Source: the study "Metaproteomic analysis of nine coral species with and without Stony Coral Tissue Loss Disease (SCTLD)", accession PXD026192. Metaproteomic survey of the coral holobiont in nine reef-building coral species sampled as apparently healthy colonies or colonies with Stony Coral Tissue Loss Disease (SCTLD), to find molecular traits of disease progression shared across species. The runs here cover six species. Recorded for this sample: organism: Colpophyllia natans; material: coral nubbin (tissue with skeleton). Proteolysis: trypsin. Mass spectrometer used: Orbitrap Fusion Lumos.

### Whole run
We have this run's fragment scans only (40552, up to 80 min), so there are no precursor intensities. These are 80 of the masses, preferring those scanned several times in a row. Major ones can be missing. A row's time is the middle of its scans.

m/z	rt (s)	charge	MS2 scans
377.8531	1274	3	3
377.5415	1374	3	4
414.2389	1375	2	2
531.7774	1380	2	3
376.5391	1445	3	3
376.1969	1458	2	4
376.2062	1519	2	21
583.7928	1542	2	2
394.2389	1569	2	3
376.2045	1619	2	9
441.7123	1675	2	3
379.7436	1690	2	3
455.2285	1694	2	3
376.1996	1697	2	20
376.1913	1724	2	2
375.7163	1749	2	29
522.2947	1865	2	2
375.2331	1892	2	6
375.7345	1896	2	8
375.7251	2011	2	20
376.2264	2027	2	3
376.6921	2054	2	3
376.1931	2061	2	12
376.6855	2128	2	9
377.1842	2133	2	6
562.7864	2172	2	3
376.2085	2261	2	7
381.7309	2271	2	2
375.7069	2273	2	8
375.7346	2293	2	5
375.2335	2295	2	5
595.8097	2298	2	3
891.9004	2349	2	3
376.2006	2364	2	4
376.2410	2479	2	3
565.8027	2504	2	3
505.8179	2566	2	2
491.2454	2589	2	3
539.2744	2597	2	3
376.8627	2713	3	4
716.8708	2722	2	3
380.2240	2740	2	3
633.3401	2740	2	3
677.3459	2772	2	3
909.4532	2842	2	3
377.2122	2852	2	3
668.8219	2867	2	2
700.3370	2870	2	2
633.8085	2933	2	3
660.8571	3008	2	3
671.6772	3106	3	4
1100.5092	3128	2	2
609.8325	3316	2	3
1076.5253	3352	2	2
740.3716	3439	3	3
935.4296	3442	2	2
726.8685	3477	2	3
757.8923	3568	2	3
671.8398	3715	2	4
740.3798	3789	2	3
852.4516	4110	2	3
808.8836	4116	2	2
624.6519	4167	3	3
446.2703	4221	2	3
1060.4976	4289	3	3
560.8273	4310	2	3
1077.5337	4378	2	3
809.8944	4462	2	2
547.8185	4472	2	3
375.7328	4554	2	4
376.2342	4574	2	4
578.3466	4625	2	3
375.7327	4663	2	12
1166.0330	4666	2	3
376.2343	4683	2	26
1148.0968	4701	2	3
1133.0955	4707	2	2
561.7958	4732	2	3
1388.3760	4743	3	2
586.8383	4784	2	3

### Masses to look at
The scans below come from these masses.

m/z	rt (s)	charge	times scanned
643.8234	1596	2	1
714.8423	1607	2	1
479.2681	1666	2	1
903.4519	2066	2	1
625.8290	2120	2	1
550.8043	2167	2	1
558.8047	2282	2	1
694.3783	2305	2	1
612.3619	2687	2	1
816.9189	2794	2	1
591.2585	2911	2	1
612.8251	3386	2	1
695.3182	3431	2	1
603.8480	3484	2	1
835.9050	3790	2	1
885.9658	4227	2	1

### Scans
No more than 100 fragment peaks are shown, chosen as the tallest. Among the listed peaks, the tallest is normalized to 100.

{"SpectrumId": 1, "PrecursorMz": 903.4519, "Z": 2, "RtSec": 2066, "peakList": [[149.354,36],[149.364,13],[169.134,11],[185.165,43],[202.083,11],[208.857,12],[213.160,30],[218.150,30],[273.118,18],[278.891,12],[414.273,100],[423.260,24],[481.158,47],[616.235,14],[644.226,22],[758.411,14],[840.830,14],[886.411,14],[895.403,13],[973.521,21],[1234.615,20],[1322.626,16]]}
Explained peaks: {"218.150": "y2 +AK", "414.273": "y4 +PV", "758.411": "y7 +C(cam)LA", "973.521": "y9 +TN", "1234.615": "y11 +C(cam)T", "213.160": "b2 +VI", "185.165": "a2", "202.083": "internal-SN", "273.118": "internal-SNA"}
Potential peptides:
1. VISNASC(cam)TTNC(cam)LAPVAK (90%)

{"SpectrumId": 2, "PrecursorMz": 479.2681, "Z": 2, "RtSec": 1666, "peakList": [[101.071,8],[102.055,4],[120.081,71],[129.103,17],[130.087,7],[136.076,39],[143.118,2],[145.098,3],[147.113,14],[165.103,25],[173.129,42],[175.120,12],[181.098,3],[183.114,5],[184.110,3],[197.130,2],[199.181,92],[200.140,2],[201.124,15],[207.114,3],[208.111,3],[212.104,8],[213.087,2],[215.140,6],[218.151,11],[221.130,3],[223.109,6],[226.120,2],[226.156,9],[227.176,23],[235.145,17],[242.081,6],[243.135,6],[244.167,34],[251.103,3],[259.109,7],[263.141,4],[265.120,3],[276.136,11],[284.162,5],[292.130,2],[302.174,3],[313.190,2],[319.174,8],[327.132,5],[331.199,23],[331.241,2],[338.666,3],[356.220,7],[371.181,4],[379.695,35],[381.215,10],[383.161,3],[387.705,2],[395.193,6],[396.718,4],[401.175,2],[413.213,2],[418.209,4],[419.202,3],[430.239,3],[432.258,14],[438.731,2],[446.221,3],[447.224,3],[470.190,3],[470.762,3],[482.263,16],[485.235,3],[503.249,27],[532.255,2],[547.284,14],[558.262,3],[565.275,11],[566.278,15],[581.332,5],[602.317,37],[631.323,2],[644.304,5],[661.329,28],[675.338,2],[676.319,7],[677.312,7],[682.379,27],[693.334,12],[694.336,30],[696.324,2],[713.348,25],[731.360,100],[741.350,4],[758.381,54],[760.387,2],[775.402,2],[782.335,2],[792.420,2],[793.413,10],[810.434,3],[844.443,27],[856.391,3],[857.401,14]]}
Explained peaks: {"147.113": "y1 +K", "244.167": "y2 +P", "331.199": "y3 +S", "503.249": "y5 +GD", "602.317": "y6 +V", "731.360": "y7 +E", "844.443": "y8 +I", "227.176": "b2 +II", "356.220": "b3 +E", "129.103": "y1-H2O", "130.087": "y1-NH3", "226.156": "y2-H2O", "313.190": "y3-H2O", "485.235": "y5-H2O", "713.348": "y7-H2O", "793.413": "b8-H2O", "199.181": "a2", "102.055": "imm E"}
Potential peptides:
1. IIEVGDSPK (99%)

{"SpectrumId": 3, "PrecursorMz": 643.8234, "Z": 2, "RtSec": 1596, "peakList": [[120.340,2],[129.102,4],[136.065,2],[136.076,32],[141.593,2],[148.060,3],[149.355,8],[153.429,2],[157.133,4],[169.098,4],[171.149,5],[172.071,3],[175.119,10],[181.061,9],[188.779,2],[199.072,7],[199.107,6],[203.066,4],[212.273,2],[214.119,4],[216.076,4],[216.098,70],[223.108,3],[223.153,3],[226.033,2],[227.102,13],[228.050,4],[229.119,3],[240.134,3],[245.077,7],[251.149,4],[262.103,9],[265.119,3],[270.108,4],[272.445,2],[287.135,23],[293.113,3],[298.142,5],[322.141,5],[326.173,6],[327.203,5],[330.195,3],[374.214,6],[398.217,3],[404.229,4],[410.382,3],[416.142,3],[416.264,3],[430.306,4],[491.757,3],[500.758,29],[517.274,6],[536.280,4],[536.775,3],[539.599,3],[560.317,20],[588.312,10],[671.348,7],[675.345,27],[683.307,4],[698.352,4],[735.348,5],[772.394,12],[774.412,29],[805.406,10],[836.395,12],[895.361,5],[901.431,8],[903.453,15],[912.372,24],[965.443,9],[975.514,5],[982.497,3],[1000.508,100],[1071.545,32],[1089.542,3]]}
Explained peaks: {"175.119": "y1 +R", "560.317": "y5", "675.345": "y6 +D", "774.412": "y7 +V", "903.453": "y8 +E", "1000.508": "y9 +P", "500.758": "y9 2+", "1071.545": "y10 +A", "536.280": "y10 2+", "216.098": "b2 +SQ", "287.135": "b3 +A", "982.497": "y9-H2O", "491.757": "y9-H2O 2+", "199.072": "b2-NH3", "270.108": "b3-NH3", "169.098": "internal-AP", "199.107": "internal-PE-CO", "227.102": "internal-PE", "229.119": "internal-EV", "298.142": "internal-APE", "326.173": "internal-PEV"}
Potential peptides:
1. SQAPEVDTVANR (99%)

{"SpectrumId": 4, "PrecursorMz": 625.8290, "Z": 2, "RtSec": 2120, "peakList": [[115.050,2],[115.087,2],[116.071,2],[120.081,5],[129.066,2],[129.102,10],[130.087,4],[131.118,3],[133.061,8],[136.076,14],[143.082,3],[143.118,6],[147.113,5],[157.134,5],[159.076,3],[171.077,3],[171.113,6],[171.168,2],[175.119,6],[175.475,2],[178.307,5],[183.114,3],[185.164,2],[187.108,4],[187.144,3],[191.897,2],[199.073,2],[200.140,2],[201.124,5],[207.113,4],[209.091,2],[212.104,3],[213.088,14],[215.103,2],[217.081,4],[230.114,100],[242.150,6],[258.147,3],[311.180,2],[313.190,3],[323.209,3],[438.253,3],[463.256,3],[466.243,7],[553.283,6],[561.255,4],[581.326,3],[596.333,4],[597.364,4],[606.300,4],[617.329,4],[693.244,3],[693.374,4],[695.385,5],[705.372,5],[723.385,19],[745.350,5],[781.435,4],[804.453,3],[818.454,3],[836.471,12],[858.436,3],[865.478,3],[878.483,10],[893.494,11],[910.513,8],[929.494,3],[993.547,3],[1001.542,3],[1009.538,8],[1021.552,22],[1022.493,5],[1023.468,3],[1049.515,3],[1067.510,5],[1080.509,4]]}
Explained peaks: {"133.061": "y1 +N", "230.114": "y2 +P", "159.076": "b2 +GT", "466.243": "b5 +GLH", "553.283": "b6 +S", "723.385": "b8 +AV", "836.471": "b9 +L", "893.494": "b10 +G", "1021.552": "b11 +Q", "115.050": "y1-H2O", "212.104": "y2-H2O", "213.088": "y2-NH3", "311.180": "b4-H2O", "606.300": "b7-H2O", "705.372": "b8-H2O", "818.454": "b9-H2O", "438.253": "b10-H2O 2+", "617.329": "parent-NH3 2+", "143.118": "internal-GL-CO", "171.113": "internal-GL", "258.147": "internal-SAV"}
Potential peptides:
1. GTGLHSAVLGQPN (99%)

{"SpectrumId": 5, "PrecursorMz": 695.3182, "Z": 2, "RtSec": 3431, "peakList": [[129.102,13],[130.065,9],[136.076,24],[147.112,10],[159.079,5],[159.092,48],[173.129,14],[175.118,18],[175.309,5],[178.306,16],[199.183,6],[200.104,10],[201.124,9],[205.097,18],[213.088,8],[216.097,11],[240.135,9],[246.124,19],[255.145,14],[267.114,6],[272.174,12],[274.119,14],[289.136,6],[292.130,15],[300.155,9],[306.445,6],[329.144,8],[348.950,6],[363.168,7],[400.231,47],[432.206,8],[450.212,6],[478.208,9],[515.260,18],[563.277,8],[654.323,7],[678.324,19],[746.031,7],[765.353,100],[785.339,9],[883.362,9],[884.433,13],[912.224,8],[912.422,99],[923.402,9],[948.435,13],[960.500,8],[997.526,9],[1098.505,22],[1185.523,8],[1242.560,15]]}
Explained peaks: {"175.118": "y1 +R", "272.174": "y2 +P", "400.231": "y4 +GA", "515.260": "y5 +D", "678.324": "y6 +Y", "765.353": "y7 +S", "912.422": "y8 +F", "1098.505": "y9 +W", "1185.523": "y10 +S", "1242.560": "y11 +G", "205.097": "b2 +FG", "292.130": "b3 +S", "478.208": "b4 +W", "255.145": "y2-NH3", "274.119": "b3-H2O", "450.212": "a4", "136.076": "imm Y", "159.092": "imm W"}
Potential peptides:
1. FGSWFSYDGAPR (99%)

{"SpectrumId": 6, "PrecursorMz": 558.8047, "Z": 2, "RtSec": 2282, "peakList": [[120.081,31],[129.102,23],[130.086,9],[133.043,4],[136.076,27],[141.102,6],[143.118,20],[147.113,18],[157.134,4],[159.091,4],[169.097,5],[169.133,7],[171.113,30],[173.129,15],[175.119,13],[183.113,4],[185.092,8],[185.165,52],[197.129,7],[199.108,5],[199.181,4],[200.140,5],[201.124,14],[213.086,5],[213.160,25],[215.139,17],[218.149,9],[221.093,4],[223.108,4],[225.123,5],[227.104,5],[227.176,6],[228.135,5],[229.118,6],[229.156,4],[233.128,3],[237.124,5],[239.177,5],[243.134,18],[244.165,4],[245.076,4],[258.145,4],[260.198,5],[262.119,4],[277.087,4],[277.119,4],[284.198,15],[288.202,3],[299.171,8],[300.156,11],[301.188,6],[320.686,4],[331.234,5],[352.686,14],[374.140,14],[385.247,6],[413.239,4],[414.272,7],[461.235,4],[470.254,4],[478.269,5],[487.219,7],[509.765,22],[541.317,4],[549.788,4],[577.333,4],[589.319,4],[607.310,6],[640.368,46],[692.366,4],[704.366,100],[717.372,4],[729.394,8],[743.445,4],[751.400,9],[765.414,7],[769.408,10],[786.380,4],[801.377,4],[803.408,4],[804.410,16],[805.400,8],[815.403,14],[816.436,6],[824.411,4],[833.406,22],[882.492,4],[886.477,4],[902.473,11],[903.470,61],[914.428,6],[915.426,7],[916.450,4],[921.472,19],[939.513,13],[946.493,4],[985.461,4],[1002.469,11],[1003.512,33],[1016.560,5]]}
Explained peaks: {"147.113": "y1 +K", "218.149": "y2 +A", "331.234": "y3 +I", "478.269": "y4 +M(ox)", "607.310": "y5 +E", "704.366": "y6 +P", "352.686": "y6 2+", "833.406": "y7 +E", "946.493": "y8 +L", "1003.512": "y9 +G", "171.113": "b2 +LG", "284.198": "b3 +L", "413.239": "b4 +E", "129.102": "y1-H2O", "130.086": "y1-NH3", "200.140": "y2-H2O", "201.124": "y2-NH3", "414.272": "y4-CH4SO", "640.368": "y6-CH4SO", "320.686": "y6-CH4SO 2+", "769.408": "y7-CH4SO", "815.403": "y7-H2O", "882.492": "y8-CH4SO", "939.513": "y9-CH4SO", "143.118": "a2", "385.247": "a4", "300.156": "internal-GLE", "374.140": "internal-PEM(ox)", "487.219": "internal-PEM(ox)I"}
Potential peptides:
1. LGLEPEM(ox)IAK (99%)

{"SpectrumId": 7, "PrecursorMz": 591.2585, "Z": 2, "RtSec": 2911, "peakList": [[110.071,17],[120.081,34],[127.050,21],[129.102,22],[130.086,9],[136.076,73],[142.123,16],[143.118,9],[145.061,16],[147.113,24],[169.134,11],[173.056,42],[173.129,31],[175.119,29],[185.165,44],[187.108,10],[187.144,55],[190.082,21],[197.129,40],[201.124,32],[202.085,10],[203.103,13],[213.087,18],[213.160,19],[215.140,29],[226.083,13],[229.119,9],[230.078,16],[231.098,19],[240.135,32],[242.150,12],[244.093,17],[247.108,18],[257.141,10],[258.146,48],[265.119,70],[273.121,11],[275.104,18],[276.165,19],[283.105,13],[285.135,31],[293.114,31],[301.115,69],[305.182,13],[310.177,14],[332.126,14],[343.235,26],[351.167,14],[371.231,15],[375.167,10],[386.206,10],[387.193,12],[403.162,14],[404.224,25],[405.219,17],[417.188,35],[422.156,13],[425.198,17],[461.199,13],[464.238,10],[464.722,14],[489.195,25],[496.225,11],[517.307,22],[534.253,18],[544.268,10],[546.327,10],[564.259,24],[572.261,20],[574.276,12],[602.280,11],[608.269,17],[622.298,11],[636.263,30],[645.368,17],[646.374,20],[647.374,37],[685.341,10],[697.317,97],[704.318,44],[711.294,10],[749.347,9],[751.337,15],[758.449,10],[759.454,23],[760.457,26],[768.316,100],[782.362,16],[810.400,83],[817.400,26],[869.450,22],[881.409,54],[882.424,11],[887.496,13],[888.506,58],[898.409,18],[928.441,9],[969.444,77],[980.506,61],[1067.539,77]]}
Explained peaks: {"417.188": "y4", "564.259": "y5 +F", "711.294": "y6 +M(ox)", "768.316": "y7 +G", "881.409": "y8 +L", "173.056": "b2 +GD", "301.115": "b3 +Q", "704.318": "y7-CH4SO", "817.400": "y8-CH4SO", "283.105": "b3-H2O", "145.061": "a2", "273.121": "a3", "110.071": "imm H", "120.081": "imm F"}
Potential peptides:
1. GDQLGM(ox)FHFGG (99%)

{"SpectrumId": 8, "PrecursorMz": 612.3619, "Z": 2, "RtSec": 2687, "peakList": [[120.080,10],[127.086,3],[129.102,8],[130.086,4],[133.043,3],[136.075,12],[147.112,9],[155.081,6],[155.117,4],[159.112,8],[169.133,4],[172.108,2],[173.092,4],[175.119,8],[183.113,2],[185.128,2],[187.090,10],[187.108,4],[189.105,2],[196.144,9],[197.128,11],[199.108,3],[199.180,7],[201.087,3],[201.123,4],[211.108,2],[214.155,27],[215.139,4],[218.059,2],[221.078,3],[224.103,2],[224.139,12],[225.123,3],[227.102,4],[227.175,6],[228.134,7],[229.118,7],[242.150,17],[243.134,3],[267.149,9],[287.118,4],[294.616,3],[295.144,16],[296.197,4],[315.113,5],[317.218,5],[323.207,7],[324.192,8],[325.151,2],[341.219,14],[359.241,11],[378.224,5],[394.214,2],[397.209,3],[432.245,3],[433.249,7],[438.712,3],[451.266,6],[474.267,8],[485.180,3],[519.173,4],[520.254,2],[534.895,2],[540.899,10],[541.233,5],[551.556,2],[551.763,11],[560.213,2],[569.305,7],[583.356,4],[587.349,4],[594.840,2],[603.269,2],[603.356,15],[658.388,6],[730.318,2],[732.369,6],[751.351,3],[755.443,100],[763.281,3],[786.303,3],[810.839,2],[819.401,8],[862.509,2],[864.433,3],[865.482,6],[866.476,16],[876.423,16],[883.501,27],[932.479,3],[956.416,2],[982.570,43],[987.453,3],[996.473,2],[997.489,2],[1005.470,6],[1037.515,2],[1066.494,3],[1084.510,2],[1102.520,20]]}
Explained peaks: {"175.119": "y1 +R", "359.241": "y3 +LA", "474.267": "y4 +D", "587.349": "y5 +I", "658.388": "y6 +A", "755.443": "y7 +P", "378.224": "y7 2+", "883.501": "y8 +Q", "982.570": "y9 +V", "242.150": "b2 +QL", "341.219": "b3 +V", "865.482": "b8", "866.476": "y8-NH3", "433.249": "y8-H2O 2+", "224.139": "b2-H2O", "225.123": "b2-NH3", "323.207": "b3-H2O", "324.192": "b3-NH3", "451.266": "b4-H2O", "214.155": "a2", "603.356": "parent-H2O 2+", "185.128": "internal-AI", "201.123": "internal-ID-CO", "228.134": "internal-VQ", "229.118": "internal-ID", "397.209": "internal-PAID"}
Potential peptides:
1. QLVQPAIDLAR (99%)

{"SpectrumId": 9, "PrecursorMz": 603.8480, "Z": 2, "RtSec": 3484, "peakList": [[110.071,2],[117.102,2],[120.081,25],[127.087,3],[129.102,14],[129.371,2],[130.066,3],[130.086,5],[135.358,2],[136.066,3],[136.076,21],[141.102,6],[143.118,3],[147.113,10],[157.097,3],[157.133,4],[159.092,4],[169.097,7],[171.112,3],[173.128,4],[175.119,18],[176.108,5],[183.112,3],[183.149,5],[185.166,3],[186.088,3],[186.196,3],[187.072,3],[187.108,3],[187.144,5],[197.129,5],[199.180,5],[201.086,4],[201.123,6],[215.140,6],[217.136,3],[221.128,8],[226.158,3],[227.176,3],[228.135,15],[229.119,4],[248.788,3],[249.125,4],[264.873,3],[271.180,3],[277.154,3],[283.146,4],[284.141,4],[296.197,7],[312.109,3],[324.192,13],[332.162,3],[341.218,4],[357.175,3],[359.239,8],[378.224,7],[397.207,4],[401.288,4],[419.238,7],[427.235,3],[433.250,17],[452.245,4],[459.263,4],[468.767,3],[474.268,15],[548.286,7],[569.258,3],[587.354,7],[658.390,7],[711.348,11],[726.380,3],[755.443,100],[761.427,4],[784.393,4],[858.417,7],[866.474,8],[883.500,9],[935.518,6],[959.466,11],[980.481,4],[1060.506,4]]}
Relative to scan 8, this peptide measures about 17.03 Da lighter. The peaks in common include scan 8's y1, y3, y4, y5, y6, y7, y7 2+ and y8. Shifted by that mass: that scan's b3 to 324.192.
Explained peaks: {"175.119": "y1 +R", "359.239": "y3 +LA", "474.268": "y4 +D", "587.354": "y5 +I", "658.390": "y6 +A", "755.443": "y7 +P", "378.224": "y7 2+", "883.500": "y8 +Q", "324.192": "b3 +(pyro)-QLV", "452.245": "b4 +Q", "866.474": "y8-NH3", "433.250": "y8-H2O 2+", "197.129": "a2", "296.197": "a3", "141.102": "internal-PA-CO", "169.097": "internal-PA", "201.123": "internal-ID-CO", "228.135": "internal-VQ", "229.119": "internal-ID", "341.218": "internal-LVQ", "397.207": "internal-PAID"}
Potential peptides:
1. (pyro)-QLVQPAIDLAR (99%)

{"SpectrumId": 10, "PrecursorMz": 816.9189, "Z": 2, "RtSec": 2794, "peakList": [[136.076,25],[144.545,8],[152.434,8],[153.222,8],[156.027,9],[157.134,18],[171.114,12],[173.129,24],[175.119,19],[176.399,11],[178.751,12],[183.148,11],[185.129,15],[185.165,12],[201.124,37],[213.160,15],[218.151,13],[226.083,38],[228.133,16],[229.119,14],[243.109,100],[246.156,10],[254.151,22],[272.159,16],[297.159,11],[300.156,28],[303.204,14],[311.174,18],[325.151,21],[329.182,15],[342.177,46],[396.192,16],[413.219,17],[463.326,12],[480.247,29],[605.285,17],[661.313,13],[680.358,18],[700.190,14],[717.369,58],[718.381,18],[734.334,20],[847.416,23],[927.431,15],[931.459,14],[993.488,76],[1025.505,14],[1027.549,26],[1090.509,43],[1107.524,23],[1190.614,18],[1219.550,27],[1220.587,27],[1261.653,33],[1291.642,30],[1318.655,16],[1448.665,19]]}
Explained peaks: {"218.151": "y2 +AK", "480.247": "y4 +FD", "680.358": "y6 +TV", "993.488": "y9 +PTN(deam)", "1107.524": "y10 +N", "1291.642": "y12 +AL", "243.109": "b2 +NQ", "342.177": "b3 +V", "413.219": "b4 +A", "201.124": "y2-NH3", "1090.509": "y10-NH3", "226.083": "b2-NH3", "325.151": "b3-NH3", "396.192": "b4-NH3", "157.134": "internal-AL-CO", "171.114": "internal-VA", "185.129": "internal-AL", "228.133": "internal-QV"}
Potential peptides:
1. NQVALNPTN(deam)TVFDAK (95%)

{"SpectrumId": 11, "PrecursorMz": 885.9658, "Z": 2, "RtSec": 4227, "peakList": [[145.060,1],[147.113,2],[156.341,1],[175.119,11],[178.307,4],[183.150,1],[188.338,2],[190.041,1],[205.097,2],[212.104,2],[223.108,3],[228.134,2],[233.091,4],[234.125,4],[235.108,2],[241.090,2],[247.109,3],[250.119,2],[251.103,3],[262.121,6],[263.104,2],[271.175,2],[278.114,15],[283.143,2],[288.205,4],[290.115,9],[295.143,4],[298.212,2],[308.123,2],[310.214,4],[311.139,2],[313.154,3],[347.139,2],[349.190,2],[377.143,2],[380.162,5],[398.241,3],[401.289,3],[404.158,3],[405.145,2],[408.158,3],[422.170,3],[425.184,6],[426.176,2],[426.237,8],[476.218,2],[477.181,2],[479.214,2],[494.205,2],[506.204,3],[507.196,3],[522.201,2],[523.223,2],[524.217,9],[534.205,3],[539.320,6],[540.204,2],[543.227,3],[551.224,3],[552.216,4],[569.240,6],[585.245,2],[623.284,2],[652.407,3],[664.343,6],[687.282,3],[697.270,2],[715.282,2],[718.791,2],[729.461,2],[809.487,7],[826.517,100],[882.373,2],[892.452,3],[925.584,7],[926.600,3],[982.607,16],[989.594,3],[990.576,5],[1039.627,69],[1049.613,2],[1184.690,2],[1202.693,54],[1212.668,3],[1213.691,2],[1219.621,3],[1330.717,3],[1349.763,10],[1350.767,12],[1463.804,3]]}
Explained peaks: {"175.119": "y1 +R", "288.205": "y2 +L", "401.289": "y3 +I", "729.461": "y7", "826.517": "y8 +P", "925.584": "y9 +V", "982.607": "y10 +G", "1039.627": "y11 +G", "1202.693": "y12 +Y", "1349.763": "y13 +F", "1463.804": "y14 +N", "145.060": "b2 +GS", "308.123": "b3 +Y", "422.170": "b4 +N", "569.240": "b5 +F", "271.175": "y2-NH3", "809.487": "y8-NH3", "1184.690": "y12-H2O", "290.115": "b3-H2O", "404.158": "b4-H2O", "405.145": "b4-NH3", "551.224": "b5-H2O", "552.216": "b5-NH3", "715.282": "b6-NH3", "223.108": "internal-SY-CO", "233.091": "internal-SY-H2O", "234.125": "internal-NF-CO", "250.119": "internal-YN-CO", "251.103": "internal-SY", "262.121": "internal-NF", "278.114": "internal-YN", "283.143": "internal-FY-CO", "298.212": "internal-ALI", "311.139": "internal-FY", "313.154": "internal-PGSA", "425.184": "internal-YNF", "426.237": "internal-PGSAL", "539.320": "internal-PGSALI", "1350.767": "y13 13C"}
Potential peptides:
1. GSYNFYGGVPGSALILR (99%)

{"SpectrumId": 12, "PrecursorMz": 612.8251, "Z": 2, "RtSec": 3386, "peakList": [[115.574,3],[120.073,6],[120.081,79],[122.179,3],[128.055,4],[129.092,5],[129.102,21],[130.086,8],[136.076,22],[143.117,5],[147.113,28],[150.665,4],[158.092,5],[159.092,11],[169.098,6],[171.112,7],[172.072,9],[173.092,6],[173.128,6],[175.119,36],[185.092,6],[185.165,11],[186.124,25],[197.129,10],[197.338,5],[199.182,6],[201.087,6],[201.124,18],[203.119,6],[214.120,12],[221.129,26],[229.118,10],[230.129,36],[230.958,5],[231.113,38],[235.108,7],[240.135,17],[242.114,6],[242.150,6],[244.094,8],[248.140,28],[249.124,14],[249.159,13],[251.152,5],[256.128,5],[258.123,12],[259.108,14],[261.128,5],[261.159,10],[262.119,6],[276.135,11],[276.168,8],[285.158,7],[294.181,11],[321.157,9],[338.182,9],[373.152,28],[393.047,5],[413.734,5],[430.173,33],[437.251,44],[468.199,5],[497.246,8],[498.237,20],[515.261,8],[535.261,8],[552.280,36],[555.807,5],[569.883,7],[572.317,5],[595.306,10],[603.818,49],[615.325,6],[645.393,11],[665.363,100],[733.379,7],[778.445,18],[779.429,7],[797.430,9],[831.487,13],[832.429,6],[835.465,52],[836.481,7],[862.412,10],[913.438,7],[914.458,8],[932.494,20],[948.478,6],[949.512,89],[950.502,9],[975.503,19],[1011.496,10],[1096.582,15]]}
Explained peaks: {"175.119": "y1 +R", "338.182": "y2 +Y", "437.251": "y3 +V", "552.280": "y4 +D", "665.363": "y5 +I", "778.445": "y6 +I", "835.465": "y7 +G", "949.512": "y8 +N", "1096.582": "y9 +F", "276.135": "b2 +QF", "158.092": "y1-NH3", "321.157": "y2-NH3", "932.494": "y8-NH3", "258.123": "b2-H2O", "259.108": "b2-NH3", "373.152": "b3-NH3", "430.173": "b4-NH3", "248.140": "a2", "603.818": "parent-H2O 2+", "143.117": "internal-GI-CO", "171.112": "internal-GI", "172.072": "internal-NG", "201.124": "internal-ID-CO", "229.118": "internal-ID", "262.119": "internal-FN", "285.158": "internal-NGI", "120.081": "imm F", "136.076": "imm Y"}
Potential peptides:
1. QFNGIIDVYR (99%)

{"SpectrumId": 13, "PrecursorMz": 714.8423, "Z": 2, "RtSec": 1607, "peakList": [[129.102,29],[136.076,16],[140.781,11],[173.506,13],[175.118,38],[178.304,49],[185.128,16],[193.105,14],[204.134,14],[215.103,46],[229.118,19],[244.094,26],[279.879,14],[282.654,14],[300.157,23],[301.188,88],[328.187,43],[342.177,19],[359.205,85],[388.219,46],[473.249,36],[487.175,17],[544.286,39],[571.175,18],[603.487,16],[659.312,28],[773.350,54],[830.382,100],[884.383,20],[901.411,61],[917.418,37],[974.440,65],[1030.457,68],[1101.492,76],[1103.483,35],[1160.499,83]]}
Explained peaks: {"175.118": "y1 +R", "359.205": "y3 +PS", "473.249": "y4 +N", "544.286": "y5 +A", "659.312": "y6 +D", "773.350": "y7 +N", "901.411": "y8 +Q", "1030.457": "y9 +E", "1101.492": "y10 +A", "215.103": "b2 +VD", "328.187": "b3 +L", "342.177": "y3-NH3", "884.383": "y8-NH3", "185.128": "internal-LA", "229.118": "internal-DL", "300.157": "internal-DLA", "487.175": "internal-EQND"}
Potential peptides:
1. VDLAEQNDANPSR (99%)

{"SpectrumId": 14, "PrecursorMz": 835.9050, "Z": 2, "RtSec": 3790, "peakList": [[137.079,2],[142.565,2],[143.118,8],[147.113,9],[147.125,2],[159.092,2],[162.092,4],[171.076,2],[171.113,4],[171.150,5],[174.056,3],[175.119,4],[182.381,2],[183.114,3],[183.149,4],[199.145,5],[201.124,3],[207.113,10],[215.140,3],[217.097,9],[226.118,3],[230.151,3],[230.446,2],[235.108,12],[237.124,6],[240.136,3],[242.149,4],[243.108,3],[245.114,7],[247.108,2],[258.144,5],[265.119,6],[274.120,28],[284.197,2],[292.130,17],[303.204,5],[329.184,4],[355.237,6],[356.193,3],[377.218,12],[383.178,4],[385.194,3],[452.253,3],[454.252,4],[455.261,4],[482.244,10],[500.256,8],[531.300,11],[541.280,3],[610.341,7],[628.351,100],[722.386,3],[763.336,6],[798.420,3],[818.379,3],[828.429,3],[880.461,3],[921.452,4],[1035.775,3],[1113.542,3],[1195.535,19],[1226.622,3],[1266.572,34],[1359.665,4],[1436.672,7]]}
Explained peaks: none
Potential peptides: unknown

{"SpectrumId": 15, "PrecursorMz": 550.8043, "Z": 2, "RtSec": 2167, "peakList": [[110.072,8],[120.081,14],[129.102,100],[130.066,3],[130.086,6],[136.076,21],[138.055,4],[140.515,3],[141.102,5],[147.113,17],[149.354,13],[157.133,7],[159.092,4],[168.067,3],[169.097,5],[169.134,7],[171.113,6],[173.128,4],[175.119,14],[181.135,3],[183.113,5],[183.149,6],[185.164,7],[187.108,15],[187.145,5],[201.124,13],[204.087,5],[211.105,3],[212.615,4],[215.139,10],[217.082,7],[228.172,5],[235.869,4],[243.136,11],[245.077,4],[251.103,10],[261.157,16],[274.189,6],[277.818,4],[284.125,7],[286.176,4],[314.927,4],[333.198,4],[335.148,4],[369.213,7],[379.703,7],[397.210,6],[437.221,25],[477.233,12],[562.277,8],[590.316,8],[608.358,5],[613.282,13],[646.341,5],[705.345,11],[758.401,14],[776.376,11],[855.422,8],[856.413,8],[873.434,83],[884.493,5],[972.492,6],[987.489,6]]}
Explained peaks: {"147.113": "y1 +K", "261.157": "y2 +N", "477.233": "y4 +TD", "590.316": "y5 +I", "705.345": "y6 +D", "776.376": "y7 +A", "873.434": "y8 +P", "437.221": "y8 2+", "228.172": "b2 +KV", "129.102": "y1-H2O", "130.086": "y1-NH3", "855.422": "y8-H2O", "856.413": "y8-NH3", "284.125": "internal-PAD", "397.210": "internal-PADI", "613.282": "internal-PADITD"}
Potential peptides:
1. KVPADITDNK (99%)

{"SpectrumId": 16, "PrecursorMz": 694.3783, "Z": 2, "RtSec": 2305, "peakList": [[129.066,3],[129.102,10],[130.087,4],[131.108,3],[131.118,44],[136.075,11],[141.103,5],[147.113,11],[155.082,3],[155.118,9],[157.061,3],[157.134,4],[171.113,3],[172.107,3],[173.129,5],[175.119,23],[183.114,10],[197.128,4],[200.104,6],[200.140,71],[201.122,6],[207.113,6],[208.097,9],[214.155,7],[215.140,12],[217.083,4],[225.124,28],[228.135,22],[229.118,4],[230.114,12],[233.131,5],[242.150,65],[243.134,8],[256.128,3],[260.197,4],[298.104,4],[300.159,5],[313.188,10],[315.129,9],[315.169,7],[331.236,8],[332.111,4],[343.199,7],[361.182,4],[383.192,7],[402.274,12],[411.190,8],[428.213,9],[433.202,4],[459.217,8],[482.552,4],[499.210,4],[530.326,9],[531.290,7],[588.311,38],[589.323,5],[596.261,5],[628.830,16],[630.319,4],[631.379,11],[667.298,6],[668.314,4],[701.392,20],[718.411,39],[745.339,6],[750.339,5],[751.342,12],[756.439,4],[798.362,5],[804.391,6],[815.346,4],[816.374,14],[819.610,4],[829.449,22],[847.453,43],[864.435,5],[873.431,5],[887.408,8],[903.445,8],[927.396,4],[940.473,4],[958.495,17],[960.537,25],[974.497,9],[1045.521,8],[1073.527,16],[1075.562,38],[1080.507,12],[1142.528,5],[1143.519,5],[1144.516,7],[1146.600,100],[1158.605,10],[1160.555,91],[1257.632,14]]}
Explained peaks: {"147.113": "y1 +K", "260.197": "y2 +L", "331.236": "y3 +A", "402.274": "y4 +A", "530.326": "y5 +Q", "631.379": "y6 +T", "718.411": "y7 +S", "847.453": "y8 +E", "960.537": "y9 +L", "1075.562": "y10 +D", "1146.600": "y11 +A", "242.150": "b2 +LQ", "313.188": "b3 +A", "428.213": "b4 +D", "129.102": "y1-H2O", "130.087": "y1-NH3", "829.449": "y8-H2O", "1257.632": "y12-NH3", "628.830": "y12-H2O 2+", "225.124": "b2-NH3", "411.190": "b4-NH3", "214.155": "a2", "172.107": "internal-QA-CO", "200.104": "internal-QA", "201.122": "internal-DL-CO", "215.140": "internal-LE-CO", "217.083": "internal-ES", "229.118": "internal-DL", "230.114": "internal-TQ", "243.134": "internal-LE", "315.129": "internal-QAD"}
Potential peptides:
1. LQADLESTQAALK (99%)

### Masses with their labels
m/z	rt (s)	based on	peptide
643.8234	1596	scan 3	SQAPEVDTVANR
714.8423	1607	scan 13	VDLAEQNDANPSR
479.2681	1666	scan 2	IIEVGDSPK
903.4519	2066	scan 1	VISNASC(cam)TTNC(cam)LAPVAK
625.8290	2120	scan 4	GTGLHSAVLGQPN
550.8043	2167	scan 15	KVPADITDNK
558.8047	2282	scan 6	LGLEPEM(ox)IAK
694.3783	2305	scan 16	LQADLESTQAALK
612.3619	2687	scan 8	QLVQPAIDLAR
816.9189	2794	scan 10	NQVALNPTN(deam)TVFDAK
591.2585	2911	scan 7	GDQLGM(ox)FHFGG
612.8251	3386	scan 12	QFNGIIDVYR
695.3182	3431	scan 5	FGSWFSYDGAPR
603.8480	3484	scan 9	(pyro)-QLVQPAIDLAR
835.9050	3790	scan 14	unknown
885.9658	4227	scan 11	GSYNFYGGVPGSALILR